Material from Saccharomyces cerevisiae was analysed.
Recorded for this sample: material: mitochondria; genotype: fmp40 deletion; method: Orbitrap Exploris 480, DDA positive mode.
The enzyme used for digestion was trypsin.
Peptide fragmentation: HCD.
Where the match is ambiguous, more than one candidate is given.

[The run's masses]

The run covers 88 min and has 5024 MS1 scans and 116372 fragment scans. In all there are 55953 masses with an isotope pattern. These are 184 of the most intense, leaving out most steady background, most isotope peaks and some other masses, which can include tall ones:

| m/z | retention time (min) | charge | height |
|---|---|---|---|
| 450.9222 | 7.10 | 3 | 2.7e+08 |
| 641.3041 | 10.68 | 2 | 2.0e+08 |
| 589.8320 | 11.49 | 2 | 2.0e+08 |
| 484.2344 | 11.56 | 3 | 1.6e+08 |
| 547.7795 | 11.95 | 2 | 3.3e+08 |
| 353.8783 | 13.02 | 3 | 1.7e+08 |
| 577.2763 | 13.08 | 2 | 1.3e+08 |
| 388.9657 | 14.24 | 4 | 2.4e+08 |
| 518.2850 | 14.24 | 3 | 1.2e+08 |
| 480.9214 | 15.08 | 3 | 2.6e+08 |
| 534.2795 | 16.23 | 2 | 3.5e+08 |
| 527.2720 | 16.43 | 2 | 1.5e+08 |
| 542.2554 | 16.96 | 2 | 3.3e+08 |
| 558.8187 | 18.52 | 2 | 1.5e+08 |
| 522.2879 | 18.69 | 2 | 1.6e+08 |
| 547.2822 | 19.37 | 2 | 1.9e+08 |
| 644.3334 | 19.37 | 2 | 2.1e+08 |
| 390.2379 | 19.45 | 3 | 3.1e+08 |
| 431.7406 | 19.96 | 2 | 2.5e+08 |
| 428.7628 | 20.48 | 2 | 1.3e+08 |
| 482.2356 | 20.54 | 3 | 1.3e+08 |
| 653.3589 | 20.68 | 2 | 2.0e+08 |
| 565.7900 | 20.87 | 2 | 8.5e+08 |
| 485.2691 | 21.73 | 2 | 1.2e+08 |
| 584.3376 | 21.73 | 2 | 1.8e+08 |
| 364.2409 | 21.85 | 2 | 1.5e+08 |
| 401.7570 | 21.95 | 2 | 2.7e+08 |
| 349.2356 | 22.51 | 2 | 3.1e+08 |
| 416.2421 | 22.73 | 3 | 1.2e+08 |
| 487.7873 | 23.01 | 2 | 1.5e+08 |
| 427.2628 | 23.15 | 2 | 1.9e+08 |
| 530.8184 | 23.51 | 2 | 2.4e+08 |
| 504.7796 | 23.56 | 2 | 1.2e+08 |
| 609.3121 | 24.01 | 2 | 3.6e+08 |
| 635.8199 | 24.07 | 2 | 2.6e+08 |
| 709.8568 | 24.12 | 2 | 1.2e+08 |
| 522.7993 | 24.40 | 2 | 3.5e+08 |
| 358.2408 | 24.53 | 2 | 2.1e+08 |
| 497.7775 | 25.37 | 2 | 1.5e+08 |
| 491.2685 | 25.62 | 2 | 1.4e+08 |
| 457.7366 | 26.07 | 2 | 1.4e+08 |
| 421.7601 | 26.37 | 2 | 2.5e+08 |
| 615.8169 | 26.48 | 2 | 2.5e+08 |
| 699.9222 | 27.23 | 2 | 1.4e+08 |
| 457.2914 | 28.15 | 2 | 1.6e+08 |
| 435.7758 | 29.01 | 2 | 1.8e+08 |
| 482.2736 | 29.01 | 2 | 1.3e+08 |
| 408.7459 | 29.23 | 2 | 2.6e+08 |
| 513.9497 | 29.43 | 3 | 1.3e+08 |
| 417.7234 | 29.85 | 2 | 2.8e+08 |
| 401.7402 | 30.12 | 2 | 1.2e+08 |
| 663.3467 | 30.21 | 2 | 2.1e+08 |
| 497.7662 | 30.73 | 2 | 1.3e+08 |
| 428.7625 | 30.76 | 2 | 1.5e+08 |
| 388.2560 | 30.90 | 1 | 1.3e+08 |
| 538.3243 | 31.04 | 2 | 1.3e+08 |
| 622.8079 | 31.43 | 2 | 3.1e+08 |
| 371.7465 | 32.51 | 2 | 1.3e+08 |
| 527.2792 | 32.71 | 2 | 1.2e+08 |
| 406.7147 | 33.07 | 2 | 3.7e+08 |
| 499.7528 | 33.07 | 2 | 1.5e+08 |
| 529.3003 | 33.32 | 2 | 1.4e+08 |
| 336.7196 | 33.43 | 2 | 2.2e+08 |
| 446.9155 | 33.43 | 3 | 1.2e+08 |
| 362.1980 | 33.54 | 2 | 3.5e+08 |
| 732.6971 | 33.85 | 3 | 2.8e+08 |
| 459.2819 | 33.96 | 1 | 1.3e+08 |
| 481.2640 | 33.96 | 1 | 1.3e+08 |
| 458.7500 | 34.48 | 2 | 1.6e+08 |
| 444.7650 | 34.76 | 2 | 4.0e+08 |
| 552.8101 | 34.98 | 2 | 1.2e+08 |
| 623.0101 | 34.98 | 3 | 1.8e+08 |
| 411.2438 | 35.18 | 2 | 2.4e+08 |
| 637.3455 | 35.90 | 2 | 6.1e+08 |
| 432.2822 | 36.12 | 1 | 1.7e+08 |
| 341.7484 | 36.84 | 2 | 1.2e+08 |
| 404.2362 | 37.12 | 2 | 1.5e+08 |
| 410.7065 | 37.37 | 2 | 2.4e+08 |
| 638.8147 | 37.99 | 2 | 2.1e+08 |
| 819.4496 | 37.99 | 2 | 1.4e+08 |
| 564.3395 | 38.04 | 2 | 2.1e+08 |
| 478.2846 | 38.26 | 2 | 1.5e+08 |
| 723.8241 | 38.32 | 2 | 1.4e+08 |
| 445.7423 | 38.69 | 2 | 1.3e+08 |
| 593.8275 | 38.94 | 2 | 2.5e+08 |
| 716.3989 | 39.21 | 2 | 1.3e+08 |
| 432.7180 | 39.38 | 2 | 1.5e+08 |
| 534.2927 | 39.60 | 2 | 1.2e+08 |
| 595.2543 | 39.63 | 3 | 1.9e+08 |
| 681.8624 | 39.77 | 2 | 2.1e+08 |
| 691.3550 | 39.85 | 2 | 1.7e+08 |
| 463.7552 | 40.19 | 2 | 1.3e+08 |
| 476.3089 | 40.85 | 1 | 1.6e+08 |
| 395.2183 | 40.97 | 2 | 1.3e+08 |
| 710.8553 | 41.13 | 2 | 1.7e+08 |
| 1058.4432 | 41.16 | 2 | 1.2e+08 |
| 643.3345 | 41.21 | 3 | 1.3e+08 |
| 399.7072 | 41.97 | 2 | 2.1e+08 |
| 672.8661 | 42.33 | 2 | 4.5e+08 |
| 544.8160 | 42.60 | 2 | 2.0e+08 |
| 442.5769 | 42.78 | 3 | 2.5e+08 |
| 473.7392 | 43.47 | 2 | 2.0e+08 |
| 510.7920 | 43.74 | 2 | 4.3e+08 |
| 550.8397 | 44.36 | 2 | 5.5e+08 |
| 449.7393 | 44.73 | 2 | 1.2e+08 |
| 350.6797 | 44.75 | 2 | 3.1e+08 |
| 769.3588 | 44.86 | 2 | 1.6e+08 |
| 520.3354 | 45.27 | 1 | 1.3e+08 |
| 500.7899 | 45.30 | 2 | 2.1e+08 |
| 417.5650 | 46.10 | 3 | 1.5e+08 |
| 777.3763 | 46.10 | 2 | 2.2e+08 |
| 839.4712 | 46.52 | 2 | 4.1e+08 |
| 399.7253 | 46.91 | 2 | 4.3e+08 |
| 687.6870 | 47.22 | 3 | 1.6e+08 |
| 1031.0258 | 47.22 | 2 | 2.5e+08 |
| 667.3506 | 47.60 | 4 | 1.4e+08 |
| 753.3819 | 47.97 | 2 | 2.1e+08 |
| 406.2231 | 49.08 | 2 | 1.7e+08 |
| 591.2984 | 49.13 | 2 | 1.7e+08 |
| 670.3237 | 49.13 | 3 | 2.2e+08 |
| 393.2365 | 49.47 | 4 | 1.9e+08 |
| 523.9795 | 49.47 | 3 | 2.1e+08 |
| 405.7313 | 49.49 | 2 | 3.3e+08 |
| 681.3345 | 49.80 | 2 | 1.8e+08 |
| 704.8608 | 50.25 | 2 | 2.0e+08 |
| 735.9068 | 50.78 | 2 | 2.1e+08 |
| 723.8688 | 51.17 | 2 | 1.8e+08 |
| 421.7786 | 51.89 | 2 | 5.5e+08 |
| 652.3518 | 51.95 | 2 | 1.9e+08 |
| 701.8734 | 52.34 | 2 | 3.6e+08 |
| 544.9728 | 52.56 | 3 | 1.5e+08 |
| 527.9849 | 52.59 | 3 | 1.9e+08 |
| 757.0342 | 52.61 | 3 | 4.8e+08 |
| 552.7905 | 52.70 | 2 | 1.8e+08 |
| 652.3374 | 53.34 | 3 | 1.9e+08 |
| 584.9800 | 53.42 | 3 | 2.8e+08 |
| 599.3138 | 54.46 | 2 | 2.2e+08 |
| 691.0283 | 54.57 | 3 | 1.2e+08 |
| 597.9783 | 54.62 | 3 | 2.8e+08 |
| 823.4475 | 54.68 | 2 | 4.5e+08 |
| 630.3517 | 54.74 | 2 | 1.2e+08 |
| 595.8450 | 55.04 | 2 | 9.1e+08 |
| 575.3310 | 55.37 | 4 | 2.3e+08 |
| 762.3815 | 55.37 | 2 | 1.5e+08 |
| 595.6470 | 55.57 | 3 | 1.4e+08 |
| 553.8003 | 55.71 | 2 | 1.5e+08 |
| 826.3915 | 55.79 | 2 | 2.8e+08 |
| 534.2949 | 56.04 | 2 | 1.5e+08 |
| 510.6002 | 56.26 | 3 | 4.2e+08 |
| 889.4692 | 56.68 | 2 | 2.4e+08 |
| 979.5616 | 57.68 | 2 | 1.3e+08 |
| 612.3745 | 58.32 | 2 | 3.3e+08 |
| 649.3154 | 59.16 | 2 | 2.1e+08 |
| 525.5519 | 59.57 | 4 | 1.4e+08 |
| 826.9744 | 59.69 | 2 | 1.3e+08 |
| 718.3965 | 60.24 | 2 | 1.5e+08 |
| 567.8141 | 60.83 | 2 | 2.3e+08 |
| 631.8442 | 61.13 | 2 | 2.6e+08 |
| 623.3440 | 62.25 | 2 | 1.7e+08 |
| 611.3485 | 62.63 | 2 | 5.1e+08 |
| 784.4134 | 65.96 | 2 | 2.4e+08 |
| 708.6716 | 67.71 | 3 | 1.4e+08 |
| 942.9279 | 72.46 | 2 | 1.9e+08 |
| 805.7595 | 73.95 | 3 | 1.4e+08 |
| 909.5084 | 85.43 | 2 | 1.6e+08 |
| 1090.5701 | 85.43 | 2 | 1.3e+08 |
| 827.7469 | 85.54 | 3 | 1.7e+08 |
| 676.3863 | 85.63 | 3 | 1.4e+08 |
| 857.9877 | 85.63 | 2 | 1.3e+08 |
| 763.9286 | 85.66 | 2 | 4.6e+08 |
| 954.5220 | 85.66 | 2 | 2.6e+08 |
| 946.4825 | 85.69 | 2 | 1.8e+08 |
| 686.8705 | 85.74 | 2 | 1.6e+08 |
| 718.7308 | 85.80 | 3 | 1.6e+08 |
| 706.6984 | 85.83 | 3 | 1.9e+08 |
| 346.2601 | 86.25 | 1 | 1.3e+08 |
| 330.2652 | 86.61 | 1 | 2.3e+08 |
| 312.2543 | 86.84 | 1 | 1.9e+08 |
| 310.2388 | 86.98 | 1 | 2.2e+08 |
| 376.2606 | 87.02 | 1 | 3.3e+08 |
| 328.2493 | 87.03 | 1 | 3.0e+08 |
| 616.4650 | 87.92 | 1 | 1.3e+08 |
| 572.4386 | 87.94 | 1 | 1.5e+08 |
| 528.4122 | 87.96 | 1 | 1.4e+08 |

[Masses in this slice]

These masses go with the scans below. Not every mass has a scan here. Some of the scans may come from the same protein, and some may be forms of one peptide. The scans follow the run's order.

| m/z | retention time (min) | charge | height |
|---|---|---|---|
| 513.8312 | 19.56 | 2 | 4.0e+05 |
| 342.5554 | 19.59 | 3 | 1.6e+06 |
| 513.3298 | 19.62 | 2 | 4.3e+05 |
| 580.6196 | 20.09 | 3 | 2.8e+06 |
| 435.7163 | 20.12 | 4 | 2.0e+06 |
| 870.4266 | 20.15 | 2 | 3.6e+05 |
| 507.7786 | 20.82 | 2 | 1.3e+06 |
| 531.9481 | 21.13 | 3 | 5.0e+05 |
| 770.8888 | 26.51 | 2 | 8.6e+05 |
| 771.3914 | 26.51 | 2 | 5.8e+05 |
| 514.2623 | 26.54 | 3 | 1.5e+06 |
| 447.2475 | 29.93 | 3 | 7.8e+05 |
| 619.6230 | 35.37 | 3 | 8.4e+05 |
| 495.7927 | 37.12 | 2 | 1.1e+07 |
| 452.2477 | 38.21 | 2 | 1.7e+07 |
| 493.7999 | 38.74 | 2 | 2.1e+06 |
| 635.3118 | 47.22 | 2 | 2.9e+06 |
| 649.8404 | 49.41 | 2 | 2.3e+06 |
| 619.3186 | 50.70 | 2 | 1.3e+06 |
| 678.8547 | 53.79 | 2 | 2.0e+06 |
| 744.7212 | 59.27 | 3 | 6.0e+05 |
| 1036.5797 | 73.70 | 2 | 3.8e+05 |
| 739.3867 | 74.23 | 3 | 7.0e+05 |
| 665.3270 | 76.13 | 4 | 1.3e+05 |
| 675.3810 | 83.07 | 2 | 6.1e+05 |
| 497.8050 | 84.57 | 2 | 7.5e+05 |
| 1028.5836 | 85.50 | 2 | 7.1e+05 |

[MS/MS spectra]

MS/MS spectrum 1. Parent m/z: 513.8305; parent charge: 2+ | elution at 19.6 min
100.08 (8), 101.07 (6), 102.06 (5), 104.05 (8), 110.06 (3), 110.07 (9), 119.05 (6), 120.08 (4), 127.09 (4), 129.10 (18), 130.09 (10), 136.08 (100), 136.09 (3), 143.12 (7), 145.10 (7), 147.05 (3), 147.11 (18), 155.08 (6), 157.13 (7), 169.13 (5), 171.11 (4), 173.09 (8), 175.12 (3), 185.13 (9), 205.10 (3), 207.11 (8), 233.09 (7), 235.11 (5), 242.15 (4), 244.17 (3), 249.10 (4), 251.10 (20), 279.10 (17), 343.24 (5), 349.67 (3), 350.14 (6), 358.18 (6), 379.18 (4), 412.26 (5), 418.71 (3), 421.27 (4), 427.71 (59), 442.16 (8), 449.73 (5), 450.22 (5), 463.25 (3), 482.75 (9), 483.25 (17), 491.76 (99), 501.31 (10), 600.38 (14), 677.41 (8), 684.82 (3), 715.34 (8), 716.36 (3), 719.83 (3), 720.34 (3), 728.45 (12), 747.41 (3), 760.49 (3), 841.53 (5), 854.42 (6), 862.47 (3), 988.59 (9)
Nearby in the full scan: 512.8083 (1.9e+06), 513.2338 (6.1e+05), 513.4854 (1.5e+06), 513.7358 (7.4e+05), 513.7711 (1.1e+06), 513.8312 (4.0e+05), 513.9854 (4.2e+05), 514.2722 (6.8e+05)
Sequences that fit:
#1 LALQVTKPR picked at isotope +1 (80%)
Annotated peaks: [(101.07, "immonium Q"), (157.13, "a2"), (175.12, "y1"), (185.13, "b2"), (421.27, "y7(2+)"), (501.31, "y4"), (600.38, "y5"), (728.45, "y6"), (841.53, "y7")]

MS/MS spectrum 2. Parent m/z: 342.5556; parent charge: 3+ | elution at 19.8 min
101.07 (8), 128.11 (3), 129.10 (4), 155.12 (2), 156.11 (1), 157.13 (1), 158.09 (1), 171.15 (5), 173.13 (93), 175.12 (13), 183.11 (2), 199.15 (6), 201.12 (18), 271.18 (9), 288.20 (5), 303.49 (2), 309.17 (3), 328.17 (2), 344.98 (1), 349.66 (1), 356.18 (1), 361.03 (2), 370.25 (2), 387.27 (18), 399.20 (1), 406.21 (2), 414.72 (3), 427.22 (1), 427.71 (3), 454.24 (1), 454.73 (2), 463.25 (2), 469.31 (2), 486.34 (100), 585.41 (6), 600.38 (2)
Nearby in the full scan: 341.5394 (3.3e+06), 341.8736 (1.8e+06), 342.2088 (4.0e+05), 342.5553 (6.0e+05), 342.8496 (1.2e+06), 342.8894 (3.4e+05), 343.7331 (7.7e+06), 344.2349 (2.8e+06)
Sequences that fit:
#1 LALQVTKPR (90%)
Annotated peaks: [(101.07, "immonium Q"), (157.13, "a2"), (158.09, "y1-17"), (175.12, "y1"), (600.38, "y5")]

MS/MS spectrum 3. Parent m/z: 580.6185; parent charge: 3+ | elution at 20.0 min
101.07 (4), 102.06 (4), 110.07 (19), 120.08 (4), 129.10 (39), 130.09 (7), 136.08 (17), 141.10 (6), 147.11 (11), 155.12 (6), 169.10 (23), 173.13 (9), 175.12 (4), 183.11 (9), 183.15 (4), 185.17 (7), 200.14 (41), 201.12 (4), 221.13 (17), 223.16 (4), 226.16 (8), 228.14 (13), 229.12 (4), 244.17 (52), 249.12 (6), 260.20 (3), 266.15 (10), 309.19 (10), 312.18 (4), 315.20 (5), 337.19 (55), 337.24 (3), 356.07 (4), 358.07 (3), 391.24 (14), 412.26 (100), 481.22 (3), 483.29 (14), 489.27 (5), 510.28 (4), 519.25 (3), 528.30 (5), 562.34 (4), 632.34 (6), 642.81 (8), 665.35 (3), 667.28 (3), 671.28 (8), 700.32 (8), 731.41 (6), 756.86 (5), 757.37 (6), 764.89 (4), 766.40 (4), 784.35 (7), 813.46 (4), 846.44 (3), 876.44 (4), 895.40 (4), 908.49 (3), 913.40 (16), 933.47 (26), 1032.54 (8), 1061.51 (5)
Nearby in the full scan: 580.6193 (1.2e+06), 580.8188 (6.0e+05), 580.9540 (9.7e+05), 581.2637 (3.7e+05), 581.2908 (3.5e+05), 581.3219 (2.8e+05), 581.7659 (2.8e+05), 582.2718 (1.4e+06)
Sequences that fit:
#1 NLIDSSDTQTHHPFK (95%)
Annotated peaks: [(101.07, "immonium Q"), (110.07, "immonium H"), (120.08, "immonium F"), (129.10, "y1-18"), (130.09, "y1-17"), (147.11, "y1"), (200.14, "a2"), (228.14, "b2"), (391.24, "y3"), (519.25, "internal HHPF"), (528.30, "y4"), (642.81, "y11(2+)"), (665.35, "y5"), (700.32, "y12(2+)"), (756.86, "y13(2+)"), (757.37, "y13(2+) M+1"), (766.40, "y6")]

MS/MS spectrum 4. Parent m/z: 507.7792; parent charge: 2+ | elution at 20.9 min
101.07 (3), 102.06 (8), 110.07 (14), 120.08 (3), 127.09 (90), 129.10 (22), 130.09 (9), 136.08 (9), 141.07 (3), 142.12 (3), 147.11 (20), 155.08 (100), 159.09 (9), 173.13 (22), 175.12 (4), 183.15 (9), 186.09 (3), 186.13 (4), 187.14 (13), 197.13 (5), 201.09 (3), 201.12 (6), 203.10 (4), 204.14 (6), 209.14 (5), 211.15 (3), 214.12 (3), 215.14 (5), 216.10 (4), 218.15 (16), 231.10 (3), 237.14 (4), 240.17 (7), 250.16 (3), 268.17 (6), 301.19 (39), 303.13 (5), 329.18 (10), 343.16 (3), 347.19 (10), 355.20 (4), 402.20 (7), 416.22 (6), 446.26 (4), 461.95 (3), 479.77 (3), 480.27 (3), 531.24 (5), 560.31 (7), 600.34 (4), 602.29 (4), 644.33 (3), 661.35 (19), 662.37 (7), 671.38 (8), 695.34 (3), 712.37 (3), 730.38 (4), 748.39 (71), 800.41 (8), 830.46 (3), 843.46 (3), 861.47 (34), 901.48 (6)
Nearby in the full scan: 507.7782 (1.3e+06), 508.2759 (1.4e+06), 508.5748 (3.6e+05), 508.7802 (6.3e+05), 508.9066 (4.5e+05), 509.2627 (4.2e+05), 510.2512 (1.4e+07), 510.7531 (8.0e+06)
Sequences that fit:
#1 ITEAALDPGK (99%)
Annotated peaks: [(102.06, "immonium E"), (129.10, "y1-18"), (130.09, "y1-17"), (147.11, "y1"), (186.13, "y2-18"), (187.14, "a2"), (197.13, "b2-18"), (204.14, "y2"), (215.14, "b2"), (301.19, "y3"), (416.22, "y4"), (600.34, "y6"), (671.38, "y7"), (800.41, "y8"), (901.48, "y9")]

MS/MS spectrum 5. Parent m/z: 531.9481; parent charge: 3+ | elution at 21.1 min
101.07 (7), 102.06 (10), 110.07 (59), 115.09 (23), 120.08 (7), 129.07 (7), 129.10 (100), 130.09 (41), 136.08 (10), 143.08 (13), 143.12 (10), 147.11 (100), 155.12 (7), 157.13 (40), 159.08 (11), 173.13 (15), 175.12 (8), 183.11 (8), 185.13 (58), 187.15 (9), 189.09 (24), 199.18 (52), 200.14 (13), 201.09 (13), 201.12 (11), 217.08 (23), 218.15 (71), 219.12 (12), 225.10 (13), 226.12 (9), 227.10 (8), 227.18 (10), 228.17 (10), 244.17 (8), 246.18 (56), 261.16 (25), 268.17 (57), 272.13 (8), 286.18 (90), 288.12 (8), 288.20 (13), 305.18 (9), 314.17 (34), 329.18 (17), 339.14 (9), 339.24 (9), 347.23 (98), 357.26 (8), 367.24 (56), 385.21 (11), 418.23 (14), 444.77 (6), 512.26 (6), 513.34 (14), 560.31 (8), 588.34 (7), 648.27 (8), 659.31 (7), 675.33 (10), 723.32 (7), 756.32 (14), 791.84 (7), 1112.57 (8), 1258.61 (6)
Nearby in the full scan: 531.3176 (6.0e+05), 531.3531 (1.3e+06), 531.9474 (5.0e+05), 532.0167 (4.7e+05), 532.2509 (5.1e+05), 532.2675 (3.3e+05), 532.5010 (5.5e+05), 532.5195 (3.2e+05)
Sequences that fit:
#1 NSHIKPELDALN(deam)NK (55%)
#2 NSHIKPELDALNN(deam)K (5%)
Annotated peaks (first sequence): [(102.06, "immonium E"), (110.07, "immonium H"), (129.10, "y1-18"), (130.09, "y1-17"), (147.11, "y1"), (261.16, "y2"), (339.14, "b3"), (560.31, "y5"), (675.33, "y6")]

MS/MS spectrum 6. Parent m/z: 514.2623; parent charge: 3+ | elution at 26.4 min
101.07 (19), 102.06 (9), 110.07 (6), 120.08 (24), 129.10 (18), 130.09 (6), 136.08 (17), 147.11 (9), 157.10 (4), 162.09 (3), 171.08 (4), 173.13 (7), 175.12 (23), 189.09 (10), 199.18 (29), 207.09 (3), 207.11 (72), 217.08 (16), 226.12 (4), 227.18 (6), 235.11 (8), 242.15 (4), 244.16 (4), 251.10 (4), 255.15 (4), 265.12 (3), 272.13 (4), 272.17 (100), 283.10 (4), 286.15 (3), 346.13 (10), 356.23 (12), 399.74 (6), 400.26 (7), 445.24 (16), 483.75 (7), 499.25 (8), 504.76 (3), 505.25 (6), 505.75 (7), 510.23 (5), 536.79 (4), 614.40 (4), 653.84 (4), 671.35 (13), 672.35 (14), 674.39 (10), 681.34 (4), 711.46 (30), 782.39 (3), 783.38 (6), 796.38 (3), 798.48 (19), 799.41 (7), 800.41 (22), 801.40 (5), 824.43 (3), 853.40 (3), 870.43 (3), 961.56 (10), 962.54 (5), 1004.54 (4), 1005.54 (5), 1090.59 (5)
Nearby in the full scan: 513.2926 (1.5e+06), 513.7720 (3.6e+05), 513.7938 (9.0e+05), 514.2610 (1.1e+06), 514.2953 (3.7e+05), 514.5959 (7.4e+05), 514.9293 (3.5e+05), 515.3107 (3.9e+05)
Sequences that fit:
#1 SFSEEYSPTIKPR (99%)
Annotated peaks: [(102.06, "immonium E"), (120.08, "immonium F"), (136.08, "immonium Y"), (175.12, "y1"), (189.09, "internal SE-28"), (207.11, "a2"), (217.08, "internal SE"), (235.11, "b2"), (251.10, "internal YS"), (255.15, "y2-17"), (272.17, "y2"), (346.13, "internal SEE"), (356.23, "y6(2+)"), (399.74, "y7(2+)"), (400.26, "y3"), (536.79, "y9-18(2+)"), (614.40, "y5"), (653.84, "y11(2+)"), (711.46, "y6"), (798.48, "y7"), (961.56, "y8"), (1090.59, "y9")]

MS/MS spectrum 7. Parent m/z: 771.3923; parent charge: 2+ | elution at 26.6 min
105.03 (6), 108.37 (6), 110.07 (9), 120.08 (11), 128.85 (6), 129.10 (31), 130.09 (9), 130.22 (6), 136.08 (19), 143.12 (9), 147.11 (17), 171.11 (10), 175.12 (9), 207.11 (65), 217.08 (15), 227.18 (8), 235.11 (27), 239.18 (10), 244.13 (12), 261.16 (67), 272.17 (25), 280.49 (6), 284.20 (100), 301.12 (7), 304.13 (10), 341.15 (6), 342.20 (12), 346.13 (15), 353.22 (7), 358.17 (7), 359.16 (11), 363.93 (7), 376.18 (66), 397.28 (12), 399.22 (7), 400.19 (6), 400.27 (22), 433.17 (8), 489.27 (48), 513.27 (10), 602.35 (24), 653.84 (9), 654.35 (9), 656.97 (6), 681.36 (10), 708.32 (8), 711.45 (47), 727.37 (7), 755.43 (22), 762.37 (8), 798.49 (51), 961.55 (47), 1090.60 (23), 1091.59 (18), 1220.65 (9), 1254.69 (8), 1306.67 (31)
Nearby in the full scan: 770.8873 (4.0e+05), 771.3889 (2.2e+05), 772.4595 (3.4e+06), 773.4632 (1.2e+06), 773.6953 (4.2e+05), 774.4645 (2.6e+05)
Sequences that fit:
#1 SFSEEYSPTIKPR picked at isotope +1 (99%)
Annotated peaks: [(120.08, "immonium F"), (136.08, "immonium Y"), (175.12, "y1"), (207.11, "a2"), (235.11, "b2"), (272.17, "y2"), (304.13, "b3-18"), (346.13, "internal SEE"), (399.22, "internal SPTI"), (400.27, "y3"), (433.17, "b4-18"), (653.84, "y11(2+)"), (711.45, "y6"), (727.37, "y12(2+)"), (762.37, "precursor-17(2+)"), (798.49, "y7"), (961.55, "y8"), (1090.60, "y9"), (1306.67, "y11")]

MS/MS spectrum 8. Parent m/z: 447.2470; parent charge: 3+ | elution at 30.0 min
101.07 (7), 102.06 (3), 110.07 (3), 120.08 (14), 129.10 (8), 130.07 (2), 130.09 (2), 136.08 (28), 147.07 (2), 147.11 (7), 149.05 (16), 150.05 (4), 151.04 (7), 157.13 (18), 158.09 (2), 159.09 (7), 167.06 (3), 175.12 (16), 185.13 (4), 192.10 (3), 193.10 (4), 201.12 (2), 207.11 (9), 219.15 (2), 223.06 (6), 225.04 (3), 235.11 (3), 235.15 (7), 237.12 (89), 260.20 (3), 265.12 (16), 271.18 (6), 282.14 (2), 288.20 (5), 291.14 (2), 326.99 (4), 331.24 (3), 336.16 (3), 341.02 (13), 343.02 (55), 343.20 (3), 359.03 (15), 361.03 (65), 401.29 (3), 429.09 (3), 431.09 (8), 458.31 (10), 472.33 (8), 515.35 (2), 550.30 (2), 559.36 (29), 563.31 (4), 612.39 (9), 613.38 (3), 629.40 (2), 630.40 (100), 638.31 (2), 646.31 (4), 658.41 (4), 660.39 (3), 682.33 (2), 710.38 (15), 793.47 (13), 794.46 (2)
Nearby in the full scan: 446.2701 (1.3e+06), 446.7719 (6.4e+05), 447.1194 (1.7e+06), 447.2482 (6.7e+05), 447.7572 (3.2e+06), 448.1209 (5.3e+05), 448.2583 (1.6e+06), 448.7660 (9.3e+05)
Sequences that fit:
#1 GRHETTWAILR (90%)
Annotated peaks: [(102.06, "immonium E"), (110.07, "immonium H"), (158.09, "y1-17"), (159.09, "immonium W"), (175.12, "y1"), (271.18, "y2-17"), (282.14, "b5-18(2+)"), (288.20, "y2"), (291.14, "b5(2+)"), (401.29, "y3"), (472.33, "y4"), (658.41, "y5"), (682.33, "b6")]
Further peaks fit a co-eluting peptide: TYATGILR (2+, m/z 447.76): b2 265.12, b3 336.16, y4 458.31, y5 559.36, y6 630.40, y7 793.47

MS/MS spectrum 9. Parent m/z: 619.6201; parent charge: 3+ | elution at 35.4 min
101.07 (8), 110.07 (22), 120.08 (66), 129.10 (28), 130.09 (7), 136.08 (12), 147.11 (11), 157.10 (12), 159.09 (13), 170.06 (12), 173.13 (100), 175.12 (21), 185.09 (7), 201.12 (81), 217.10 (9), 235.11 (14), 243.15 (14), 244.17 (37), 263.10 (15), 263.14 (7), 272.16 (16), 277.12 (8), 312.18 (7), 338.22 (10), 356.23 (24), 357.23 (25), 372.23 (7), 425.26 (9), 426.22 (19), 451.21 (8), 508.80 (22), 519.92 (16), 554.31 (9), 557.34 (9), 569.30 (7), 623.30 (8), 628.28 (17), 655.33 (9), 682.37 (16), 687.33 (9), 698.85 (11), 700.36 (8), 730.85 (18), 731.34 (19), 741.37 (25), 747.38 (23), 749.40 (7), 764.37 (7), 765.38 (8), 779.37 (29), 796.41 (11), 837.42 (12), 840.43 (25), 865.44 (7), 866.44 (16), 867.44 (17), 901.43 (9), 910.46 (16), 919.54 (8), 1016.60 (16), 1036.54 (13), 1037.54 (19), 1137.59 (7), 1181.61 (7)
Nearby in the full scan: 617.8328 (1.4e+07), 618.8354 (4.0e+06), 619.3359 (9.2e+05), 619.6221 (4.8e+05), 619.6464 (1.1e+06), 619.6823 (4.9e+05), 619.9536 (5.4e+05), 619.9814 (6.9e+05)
Sequences that fit:
#1 FDIDNDGGLNNQELHR (90%)
Annotated peaks: [(101.07, "immonium Q"), (110.07, "immonium H"), (120.08, "immonium F"), (175.12, "y1"), (235.11, "a2"), (263.10, "b2"), (312.18, "y2"), (425.26, "y3"), (554.31, "y4"), (569.30, "y10(2+)"), (682.37, "y5"), (779.37, "y6-17"), (796.41, "y6"), (910.46, "y7"), (1137.59, "y10")]

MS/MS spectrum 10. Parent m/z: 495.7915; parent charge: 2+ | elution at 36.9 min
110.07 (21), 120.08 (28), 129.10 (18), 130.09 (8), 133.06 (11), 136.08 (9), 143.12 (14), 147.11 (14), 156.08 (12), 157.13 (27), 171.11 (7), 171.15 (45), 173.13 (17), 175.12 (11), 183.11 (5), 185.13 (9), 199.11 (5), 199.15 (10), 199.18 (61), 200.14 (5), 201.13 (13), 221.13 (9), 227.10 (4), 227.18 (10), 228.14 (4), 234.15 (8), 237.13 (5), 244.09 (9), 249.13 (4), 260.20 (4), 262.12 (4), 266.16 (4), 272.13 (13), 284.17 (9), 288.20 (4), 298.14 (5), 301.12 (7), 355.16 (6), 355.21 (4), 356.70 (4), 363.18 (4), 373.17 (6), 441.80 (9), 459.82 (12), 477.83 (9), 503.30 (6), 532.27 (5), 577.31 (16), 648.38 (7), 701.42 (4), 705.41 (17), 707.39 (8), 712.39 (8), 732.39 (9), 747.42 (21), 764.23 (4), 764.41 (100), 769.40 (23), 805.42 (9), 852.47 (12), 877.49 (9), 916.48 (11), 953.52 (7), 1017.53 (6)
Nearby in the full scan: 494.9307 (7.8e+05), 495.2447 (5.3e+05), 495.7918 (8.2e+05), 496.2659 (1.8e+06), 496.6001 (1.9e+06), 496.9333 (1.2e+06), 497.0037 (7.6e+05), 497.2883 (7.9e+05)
Sequences that fit:
#1 LIGGFVQTR (99%)
Annotated peaks: [(120.08, "immonium F"), (175.12, "y1"), (199.18, "a2"), (227.18, "b2"), (228.14, "internal IGG"), (262.12, "internal GGF"), (503.30, "y4"), (707.39, "y6"), (764.41, "y7"), (877.49, "y8")]

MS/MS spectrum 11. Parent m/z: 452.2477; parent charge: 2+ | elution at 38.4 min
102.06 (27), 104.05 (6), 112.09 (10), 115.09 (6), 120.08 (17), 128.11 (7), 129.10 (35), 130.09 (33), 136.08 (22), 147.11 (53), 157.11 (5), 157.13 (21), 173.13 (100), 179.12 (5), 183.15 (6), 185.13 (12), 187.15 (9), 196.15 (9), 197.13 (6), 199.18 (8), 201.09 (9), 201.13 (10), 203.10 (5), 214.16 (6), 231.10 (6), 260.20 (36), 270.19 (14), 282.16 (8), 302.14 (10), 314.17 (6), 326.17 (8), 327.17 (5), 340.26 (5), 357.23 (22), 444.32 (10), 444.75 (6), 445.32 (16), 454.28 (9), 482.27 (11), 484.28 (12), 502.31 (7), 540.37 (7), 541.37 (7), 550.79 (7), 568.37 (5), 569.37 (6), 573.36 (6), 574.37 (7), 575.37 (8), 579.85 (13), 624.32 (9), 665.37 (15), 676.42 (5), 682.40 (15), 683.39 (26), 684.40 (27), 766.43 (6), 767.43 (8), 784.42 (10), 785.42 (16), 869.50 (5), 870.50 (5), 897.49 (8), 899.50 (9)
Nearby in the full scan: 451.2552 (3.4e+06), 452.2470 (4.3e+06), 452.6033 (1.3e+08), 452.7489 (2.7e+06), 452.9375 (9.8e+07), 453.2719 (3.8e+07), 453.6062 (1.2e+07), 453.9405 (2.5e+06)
Sequences that fit:
#1 ESNEALLK (65%)
Annotated peaks: [(102.06, "a1"), (129.10, "y1-18"), (130.09, "y1-17"), (147.11, "y1"), (260.20, "y2"), (444.32, "y4"), (573.36, "y5")]

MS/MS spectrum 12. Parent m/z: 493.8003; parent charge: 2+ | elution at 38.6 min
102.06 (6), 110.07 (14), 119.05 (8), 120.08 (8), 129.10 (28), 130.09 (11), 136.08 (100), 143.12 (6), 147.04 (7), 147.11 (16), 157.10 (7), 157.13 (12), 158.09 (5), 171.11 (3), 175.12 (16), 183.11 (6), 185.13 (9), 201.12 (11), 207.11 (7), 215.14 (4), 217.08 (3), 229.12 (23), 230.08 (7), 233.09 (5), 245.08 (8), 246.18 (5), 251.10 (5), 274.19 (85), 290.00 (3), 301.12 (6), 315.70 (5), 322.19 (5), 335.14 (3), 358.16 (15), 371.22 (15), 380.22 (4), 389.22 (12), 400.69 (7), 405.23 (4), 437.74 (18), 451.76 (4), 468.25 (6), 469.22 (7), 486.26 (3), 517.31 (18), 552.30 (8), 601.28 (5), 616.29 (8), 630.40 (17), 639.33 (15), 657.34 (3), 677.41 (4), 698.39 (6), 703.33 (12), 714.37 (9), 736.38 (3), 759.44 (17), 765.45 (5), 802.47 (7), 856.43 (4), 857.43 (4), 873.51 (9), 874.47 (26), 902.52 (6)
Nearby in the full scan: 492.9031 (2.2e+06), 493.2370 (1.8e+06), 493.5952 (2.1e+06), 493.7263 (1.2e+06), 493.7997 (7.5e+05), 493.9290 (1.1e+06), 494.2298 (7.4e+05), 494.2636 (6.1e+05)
Sequences that fit:
#1 IAVNSLELK (90%)
Annotated peaks: [(102.06, "immonium E"), (129.10, "y1-18"), (130.09, "y1-17"), (147.11, "y1"), (157.13, "a2"), (185.13, "b2"), (380.22, "b4-18"), (468.25, "b5-17"), (802.47, "y7"), (873.51, "y8")]

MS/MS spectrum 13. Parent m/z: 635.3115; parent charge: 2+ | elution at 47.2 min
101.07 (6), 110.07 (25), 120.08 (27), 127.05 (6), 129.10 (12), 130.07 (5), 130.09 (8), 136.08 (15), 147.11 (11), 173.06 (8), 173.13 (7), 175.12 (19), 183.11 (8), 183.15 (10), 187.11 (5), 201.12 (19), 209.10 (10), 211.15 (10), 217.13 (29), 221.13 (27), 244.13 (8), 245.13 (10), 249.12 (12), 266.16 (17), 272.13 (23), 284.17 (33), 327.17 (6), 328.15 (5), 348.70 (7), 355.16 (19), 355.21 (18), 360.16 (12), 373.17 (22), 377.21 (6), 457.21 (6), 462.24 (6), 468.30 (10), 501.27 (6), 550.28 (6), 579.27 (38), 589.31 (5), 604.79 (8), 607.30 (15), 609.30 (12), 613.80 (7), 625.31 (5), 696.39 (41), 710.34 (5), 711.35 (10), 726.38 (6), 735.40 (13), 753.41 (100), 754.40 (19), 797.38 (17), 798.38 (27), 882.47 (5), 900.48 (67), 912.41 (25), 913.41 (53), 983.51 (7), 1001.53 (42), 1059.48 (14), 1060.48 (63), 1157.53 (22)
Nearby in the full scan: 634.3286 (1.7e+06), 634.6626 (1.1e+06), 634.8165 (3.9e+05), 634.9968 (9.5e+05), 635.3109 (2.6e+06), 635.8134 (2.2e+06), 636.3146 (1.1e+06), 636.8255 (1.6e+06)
Sequences that fit:
#1 IPFDSTFATDR (90%)
Annotated peaks: [(120.08, "immonium F"), (175.12, "y1"), (183.15, "a2"), (211.15, "b2"), (462.24, "y4"), (609.30, "y5"), (710.34, "y6"), (797.38, "y7"), (912.41, "y8"), (1059.48, "y9")]

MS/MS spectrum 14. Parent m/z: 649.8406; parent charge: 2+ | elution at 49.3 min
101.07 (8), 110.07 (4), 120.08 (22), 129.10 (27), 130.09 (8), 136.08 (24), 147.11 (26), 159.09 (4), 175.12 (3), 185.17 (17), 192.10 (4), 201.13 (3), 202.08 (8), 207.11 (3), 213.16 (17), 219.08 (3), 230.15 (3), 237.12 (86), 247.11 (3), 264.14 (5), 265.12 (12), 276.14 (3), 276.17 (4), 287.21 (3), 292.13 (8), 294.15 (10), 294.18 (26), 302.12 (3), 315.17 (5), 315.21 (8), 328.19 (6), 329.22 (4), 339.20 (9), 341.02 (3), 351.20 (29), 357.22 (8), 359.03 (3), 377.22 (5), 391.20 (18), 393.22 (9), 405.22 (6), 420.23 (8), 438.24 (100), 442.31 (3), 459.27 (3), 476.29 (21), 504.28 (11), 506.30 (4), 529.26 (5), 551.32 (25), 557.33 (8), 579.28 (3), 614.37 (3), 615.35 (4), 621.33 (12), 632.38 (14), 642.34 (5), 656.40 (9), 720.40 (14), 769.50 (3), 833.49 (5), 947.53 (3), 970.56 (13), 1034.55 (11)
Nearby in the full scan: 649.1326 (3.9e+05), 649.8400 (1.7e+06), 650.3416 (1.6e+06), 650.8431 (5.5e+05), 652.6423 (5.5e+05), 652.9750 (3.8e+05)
Sequences that fit:
#1 TYSNLVDIVM(ox)K (99%)
Annotated peaks: [(129.10, "y1-18"), (130.09, "y1-17"), (136.08, "immonium Y"), (147.11, "y1"), (230.15, "y2-64"), (237.12, "a2"), (247.11, "b2-18"), (265.12, "b2"), (276.14, "y2-18"), (294.15, "y2"), (315.17, "internal SNL"), (328.19, "internal LVD"), (329.22, "y3-64"), (393.22, "y3"), (442.31, "y4-64"), (506.30, "y4"), (557.33, "y5-64"), (579.28, "b5"), (621.33, "y5"), (656.40, "y6-64"), (720.40, "y6"), (833.49, "y7"), (947.53, "y8"), (970.56, "y9-64"), (1034.55, "y9")]

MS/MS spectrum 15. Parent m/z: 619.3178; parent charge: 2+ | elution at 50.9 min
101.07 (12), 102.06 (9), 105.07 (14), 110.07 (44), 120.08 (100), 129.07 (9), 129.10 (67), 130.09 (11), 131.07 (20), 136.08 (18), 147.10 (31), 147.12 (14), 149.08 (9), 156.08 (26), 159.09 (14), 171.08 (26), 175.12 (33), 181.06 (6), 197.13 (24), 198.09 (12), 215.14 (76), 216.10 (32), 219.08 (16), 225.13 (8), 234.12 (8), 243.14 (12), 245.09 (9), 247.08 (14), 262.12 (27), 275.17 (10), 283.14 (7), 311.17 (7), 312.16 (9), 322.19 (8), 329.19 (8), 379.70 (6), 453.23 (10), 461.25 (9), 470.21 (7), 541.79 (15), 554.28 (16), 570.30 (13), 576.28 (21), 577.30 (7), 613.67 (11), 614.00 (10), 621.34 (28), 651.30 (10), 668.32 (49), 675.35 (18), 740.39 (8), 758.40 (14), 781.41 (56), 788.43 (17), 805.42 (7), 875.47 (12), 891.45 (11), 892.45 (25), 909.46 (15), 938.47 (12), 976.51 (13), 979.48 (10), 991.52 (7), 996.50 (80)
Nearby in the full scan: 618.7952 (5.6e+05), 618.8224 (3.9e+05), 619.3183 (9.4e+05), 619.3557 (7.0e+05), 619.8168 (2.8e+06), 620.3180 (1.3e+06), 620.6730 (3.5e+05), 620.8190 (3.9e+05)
Sequences that fit:
#1 FNTSLVDWQK (99%)
Annotated peaks: [(101.07, "immonium Q"), (120.08, "immonium F"), (129.10, "y1-18"), (130.09, "y1-17"), (147.12, "y1"), (159.09, "immonium W"), (234.12, "a2"), (245.09, "b2-17"), (262.12, "b2"), (275.17, "y2"), (461.25, "y3"), (576.28, "y4"), (675.35, "y5"), (788.43, "y6"), (875.47, "y7"), (976.51, "y8")]
Further peaks fit a co-eluting peptide: EISQLNTMFR (2+, m/z 619.82): y1 175.12, b2 243.14, y2 322.19, y3 453.23, y4 554.28, y5 668.32, y6 781.41, y8 996.50

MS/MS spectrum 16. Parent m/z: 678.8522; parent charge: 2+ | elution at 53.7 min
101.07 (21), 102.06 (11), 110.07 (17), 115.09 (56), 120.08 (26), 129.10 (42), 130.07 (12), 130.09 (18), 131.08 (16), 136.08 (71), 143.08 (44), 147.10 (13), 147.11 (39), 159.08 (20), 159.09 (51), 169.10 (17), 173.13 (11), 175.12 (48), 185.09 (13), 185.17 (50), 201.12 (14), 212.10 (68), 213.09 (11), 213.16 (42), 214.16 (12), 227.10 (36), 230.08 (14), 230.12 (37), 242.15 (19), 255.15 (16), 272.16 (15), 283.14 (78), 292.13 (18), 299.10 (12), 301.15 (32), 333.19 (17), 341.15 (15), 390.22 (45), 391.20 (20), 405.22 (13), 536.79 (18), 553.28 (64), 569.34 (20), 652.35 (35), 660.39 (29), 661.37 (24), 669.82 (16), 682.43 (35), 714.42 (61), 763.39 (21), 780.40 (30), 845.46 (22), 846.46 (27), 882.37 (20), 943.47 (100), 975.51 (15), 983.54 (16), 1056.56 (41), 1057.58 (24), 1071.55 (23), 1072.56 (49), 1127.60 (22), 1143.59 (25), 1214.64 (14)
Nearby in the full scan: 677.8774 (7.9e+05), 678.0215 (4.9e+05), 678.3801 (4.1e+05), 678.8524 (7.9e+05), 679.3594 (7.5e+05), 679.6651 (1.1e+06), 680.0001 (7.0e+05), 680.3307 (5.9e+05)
Sequences that fit:
#1 AASAIYQVYGWK (99%)
Annotated peaks: [(101.07, "immonium Q"), (115.09, "a2"), (129.10, "y1-18"), (130.09, "y1-17"), (131.08, "internal AS-28"), (136.08, "immonium Y"), (143.08, "b2"), (147.11, "y1"), (159.08, "internal AS"), (159.09, "immonium W"), (212.10, "b3-18"), (230.12, "b3"), (272.16, "internal SAI"), (283.14, "b4-18"), (292.13, "internal YQ"), (301.15, "b4"), (333.19, "y2"), (390.22, "y3"), (405.22, "internal IYQ"), (553.28, "y4"), (652.35, "y5"), (763.39, "y6-17"), (780.40, "y6"), (943.47, "y7"), (1056.56, "y8"), (1127.60, "y9"), (1214.64, "y10")]

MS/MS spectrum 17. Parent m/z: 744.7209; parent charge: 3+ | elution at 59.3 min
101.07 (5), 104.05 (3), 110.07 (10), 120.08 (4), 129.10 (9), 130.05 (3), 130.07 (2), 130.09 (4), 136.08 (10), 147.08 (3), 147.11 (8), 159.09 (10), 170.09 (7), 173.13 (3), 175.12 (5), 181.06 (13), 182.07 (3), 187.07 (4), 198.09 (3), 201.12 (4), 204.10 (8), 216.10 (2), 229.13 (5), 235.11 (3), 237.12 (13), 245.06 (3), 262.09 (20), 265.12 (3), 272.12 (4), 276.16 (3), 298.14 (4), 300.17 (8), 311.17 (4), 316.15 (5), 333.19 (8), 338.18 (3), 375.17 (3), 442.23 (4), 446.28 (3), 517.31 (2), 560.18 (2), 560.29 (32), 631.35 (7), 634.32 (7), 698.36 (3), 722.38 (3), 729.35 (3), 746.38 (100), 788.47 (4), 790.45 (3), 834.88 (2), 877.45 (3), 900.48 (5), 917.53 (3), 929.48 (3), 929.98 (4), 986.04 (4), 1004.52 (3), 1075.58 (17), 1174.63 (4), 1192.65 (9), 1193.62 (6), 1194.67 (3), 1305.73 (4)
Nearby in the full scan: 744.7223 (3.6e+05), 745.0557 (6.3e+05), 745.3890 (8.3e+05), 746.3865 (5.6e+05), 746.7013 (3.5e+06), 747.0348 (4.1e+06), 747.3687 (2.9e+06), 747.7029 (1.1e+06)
Sequences that fit:
#1 NM(ox)LSQISHISTSEGTLALWK (90%)
Annotated peaks: [(101.07, "immonium Q"), (104.05, "immonium M"), (110.07, "immonium H"), (129.10, "y1-18"), (130.09, "y1-17"), (147.11, "y1"), (159.09, "immonium W"), (198.09, "b2-64"), (245.06, "b2-17"), (262.09, "b2"), (311.17, "b3-64"), (333.19, "y2"), (338.18, "internal ISH"), (375.17, "b3"), (446.28, "y3"), (517.31, "y4"), (788.47, "y7"), (877.45, "y16-17(2+)"), (900.48, "y8-17"), (917.53, "y8"), (929.48, "y17(2+)"), (929.98, "y17(2+) M+1"), (986.04, "y18(2+)"), (1174.63, "y11-18"), (1192.65, "y11"), (1305.73, "y12")]

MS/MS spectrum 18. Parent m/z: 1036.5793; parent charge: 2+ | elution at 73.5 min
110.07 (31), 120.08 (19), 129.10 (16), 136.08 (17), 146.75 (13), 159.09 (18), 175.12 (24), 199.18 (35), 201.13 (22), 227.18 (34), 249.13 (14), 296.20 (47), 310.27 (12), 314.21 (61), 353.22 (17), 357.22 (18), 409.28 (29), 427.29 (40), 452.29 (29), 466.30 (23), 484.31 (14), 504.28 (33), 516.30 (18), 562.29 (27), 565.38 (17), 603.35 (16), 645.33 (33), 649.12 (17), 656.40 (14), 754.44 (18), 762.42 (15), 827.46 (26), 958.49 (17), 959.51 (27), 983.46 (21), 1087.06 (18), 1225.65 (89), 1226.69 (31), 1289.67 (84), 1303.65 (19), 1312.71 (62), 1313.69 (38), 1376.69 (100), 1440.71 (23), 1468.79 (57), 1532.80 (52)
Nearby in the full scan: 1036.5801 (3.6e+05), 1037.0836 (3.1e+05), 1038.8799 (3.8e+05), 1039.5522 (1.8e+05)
Sequences that fit:
#1 IISILGVSPNM(ox)TNLVSIER (99%)
Annotated peaks: [(175.12, "y1"), (199.18, "a2"), (201.13, "internal IS"), (227.18, "b2"), (296.20, "b3-18"), (314.21, "b3"), (357.22, "internal LGVS"), (409.28, "b4-18"), (427.29, "b4"), (504.28, "y4"), (603.35, "y5"), (645.33, "y11(2+)"), (1225.65, "b12-17"), (1289.67, "y11"), (1376.69, "y12"), (1468.79, "y14-64"), (1532.80, "y14")]

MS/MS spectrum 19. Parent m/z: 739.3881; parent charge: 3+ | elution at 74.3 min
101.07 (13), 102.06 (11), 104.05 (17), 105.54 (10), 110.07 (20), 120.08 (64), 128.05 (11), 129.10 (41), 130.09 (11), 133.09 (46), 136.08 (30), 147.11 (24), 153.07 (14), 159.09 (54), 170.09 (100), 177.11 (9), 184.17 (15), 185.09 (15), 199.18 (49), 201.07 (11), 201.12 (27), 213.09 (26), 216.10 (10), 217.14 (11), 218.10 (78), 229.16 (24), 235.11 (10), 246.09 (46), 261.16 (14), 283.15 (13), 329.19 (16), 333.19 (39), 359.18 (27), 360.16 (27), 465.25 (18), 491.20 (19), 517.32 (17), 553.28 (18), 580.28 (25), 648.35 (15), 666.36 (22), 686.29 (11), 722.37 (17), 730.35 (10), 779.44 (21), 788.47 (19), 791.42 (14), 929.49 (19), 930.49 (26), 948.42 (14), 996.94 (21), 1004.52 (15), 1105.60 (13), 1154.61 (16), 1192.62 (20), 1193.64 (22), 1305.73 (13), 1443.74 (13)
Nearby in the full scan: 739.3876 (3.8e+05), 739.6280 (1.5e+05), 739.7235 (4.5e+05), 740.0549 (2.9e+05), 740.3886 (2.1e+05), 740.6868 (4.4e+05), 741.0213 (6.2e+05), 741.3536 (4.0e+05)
Compared with scan 17, this peptide measures about 16.00 Da lighter. Shared peaks include scan 17's y1, y2, y4, y7 and y17(2+). Shifted by that mass: scan 17's b2 to 246.09, b3 to 359.18.
Sequences that fit:
#1 NMLSQISHISTSEGTLALWK (90%)
Annotated peaks: [(101.07, "immonium Q"), (102.06, "immonium E"), (104.05, "immonium M"), (110.07, "immonium H"), (129.10, "y1-18"), (130.09, "y1-17"), (147.11, "y1"), (159.09, "immonium W"), (218.10, "a2"), (246.09, "b2"), (329.19, "internal LSQ"), (333.19, "y2"), (359.18, "b3"), (517.32, "y4"), (788.47, "y7"), (929.49, "y17(2+)"), (1105.60, "y10"), (1192.62, "y11")]

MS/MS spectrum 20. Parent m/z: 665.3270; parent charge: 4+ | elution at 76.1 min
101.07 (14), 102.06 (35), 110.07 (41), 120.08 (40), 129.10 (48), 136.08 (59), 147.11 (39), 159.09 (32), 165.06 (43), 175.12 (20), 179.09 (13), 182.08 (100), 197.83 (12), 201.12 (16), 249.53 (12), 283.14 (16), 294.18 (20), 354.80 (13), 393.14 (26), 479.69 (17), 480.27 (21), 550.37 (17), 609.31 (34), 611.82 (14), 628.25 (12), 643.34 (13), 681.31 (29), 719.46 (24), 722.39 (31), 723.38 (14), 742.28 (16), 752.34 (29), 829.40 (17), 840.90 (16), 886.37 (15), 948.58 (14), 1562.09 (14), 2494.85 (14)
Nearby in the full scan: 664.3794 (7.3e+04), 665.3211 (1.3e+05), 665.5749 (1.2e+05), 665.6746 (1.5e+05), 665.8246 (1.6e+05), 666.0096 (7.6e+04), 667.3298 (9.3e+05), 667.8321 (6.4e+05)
Sequences that fit: unknown

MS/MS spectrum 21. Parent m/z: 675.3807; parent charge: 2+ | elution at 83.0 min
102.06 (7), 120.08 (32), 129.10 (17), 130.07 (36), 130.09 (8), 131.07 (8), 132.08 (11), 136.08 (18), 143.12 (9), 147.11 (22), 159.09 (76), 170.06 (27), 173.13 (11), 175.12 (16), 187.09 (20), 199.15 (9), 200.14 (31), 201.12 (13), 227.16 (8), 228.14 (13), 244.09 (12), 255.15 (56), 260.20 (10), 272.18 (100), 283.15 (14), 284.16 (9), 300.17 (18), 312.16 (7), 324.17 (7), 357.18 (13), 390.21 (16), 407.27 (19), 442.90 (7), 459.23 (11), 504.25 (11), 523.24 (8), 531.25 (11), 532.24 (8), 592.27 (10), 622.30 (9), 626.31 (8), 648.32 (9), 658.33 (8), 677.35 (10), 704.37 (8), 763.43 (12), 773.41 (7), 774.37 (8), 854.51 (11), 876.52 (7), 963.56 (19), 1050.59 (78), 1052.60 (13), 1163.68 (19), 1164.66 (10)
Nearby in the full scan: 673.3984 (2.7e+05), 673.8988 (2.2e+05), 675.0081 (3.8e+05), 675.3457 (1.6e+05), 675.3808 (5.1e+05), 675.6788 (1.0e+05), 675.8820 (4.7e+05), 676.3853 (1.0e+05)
Sequences that fit:
#1 WLSSLNELFIK (99%)
Annotated peaks: [(102.06, "immonium E"), (120.08, "immonium F"), (129.10, "y1-18"), (130.09, "y1-17"), (147.11, "y1"), (159.09, "immonium W"), (173.13, "internal LS-28"), (201.12, "internal LS"), (228.14, "internal LN"), (244.09, "internal NE"), (260.20, "y2"), (272.18, "a2"), (300.17, "b2"), (357.18, "internal LNE"), (407.27, "y3"), (504.25, "internal NELF"), (763.43, "y6"), (876.52, "y7"), (963.56, "y8"), (1050.59, "y9"), (1163.68, "y10")]

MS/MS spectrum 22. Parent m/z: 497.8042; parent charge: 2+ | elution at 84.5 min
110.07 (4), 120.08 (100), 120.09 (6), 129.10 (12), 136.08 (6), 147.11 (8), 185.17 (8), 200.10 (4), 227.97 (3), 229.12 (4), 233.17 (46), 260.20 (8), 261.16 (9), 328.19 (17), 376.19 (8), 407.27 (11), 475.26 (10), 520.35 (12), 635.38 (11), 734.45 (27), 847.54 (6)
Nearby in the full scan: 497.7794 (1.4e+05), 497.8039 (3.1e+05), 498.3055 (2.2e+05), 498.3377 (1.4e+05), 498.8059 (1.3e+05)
Sequences that fit:
#1 FLVDIFLK (99%)
Annotated peaks: [(120.08, "immonium F"), (129.10, "y1-18"), (147.11, "y1"), (229.12, "internal DI"), (233.17, "a2"), (260.20, "y2"), (261.16, "b2"), (328.19, "internal LVD"), (407.27, "y3"), (475.26, "b4"), (520.35, "y4"), (635.38, "y5"), (734.45, "y6"), (847.54, "y7")]

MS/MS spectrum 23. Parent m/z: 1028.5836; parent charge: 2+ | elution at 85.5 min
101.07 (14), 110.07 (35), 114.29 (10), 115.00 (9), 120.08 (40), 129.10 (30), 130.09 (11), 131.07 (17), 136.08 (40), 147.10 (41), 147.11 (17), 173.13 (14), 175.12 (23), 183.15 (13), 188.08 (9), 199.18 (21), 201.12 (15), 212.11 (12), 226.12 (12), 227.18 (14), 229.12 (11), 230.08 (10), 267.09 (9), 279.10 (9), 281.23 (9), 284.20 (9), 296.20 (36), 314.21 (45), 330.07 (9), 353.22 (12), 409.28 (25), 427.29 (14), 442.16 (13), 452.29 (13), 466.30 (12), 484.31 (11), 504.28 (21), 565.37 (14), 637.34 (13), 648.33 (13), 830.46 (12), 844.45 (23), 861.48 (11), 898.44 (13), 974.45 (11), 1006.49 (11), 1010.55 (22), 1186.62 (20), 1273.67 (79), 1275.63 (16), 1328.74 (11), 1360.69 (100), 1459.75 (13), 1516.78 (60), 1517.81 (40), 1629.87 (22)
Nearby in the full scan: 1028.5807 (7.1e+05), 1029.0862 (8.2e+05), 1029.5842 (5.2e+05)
Relative to scan 18, this peptide measures about 15.99 Da lighter. Shared peaks include that scan's b2, b3, b4, y1 and y4. Moved by the same mass, divided by the ion's charge: scan 18's y11 to 1273.67, y11(2+) to 637.34, y12 to 1360.69, y14 to 1516.78.
Sequences that fit:
#1 IISILGVSPNMTNLVSIER (99%)
Annotated peaks: [(173.13, "internal IS-28"), (175.12, "y1"), (199.18, "a2"), (201.12, "internal IS"), (212.11, "internal PN"), (227.18, "b2"), (284.20, "internal ILG"), (296.20, "b3-18"), (314.21, "b3"), (409.28, "b4-18"), (427.29, "b4"), (504.28, "y4"), (637.34, "y11(2+)"), (1273.67, "y11"), (1360.69, "y12"), (1459.75, "y13"), (1516.78, "y14"), (1629.87, "y15")]

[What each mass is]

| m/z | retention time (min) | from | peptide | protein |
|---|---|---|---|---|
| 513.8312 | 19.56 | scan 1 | LALQVTKPR picked at isotope +1 (uncertain) | GEM1, if the peptide is right |
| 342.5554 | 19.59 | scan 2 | LALQVTKPR | GEM1 |
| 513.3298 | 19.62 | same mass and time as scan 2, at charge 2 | LALQVTKPR | GEM1 |
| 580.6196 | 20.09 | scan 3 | NLIDSSDTQTHHPFK | MRS3 |
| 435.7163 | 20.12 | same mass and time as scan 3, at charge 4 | NLIDSSDTQTHHPFK | MRS3 |
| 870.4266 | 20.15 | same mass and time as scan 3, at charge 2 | NLIDSSDTQTHHPFK | MRS3 |
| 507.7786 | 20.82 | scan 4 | ITEAALDPGK | GEM1 |
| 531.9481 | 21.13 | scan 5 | NSHIKPELDALN(deam)NK (uncertain) | OXA1, if the peptide is right |
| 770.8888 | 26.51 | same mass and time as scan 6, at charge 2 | SFSEEYSPTIKPR | GEM1 |
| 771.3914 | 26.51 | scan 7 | SFSEEYSPTIKPR picked at isotope +1 | GEM1 |
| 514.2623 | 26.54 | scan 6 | SFSEEYSPTIKPR | GEM1 |
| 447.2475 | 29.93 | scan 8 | GRHETTWAILR | GEM1 |
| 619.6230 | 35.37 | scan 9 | FDIDNDGGLNNQELHR | GEM1 |
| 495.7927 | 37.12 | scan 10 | LIGGFVQTR | TIM12 |
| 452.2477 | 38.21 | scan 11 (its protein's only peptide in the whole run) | ESNEALLK (uncertain) | BUD20, if the peptide is right (rests on one peptide) |
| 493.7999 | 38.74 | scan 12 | IAVNSLELK | GEM1 |
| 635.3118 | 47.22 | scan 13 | IPFDSTFATDR | MRS1 |
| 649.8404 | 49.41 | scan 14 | TYSNLVDIVM(ox)K | MRS1 |
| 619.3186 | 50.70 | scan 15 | FNTSLVDWQK | MRS1 |
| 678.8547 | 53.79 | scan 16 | AASAIYQVYGWK | MRS3 |
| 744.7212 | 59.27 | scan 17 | NM(ox)LSQISHISTSEGTLALWK | MRS3 |
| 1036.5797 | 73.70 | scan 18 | IISILGVSPNM(ox)TNLVSIER | MRS1 |
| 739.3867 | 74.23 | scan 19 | NMLSQISHISTSEGTLALWK | MRS3 |
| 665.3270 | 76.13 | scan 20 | unknown | - |
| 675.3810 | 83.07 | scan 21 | WLSSLNELFIK | GEM1 |
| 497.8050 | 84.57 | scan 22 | FLVDIFLK | GEM1 |
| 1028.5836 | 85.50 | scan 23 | IISILGVSPNMTNLVSIER | MRS1 |

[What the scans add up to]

- Scans 2, 4, 6, 7, 8, 9, 12, 21 and 22: 8 peptides of Mitochondrial Rho GTPase 1 (GEM1, P39722). These scans cover residues 288-298, 334-357, 421-429, 472-493 and 594-614 of its 662 residues. Scan 1 may belong here too.
- Scans 3, 16, 17 and 19: 3 peptides of Mitochondrial RNA-splicing protein MRS3 (MRS3, P10566). These scans cover residues 73-92, 118-132 and 269-280 of its 314 residues.
- Scans 13, 14, 15, 18 and 23: 4 peptides of Mitochondrial RNA-splicing protein MRS1 (MRS1, P07266). These scans cover residues 94-114, 132-150 and 313-323 of its 363 residues.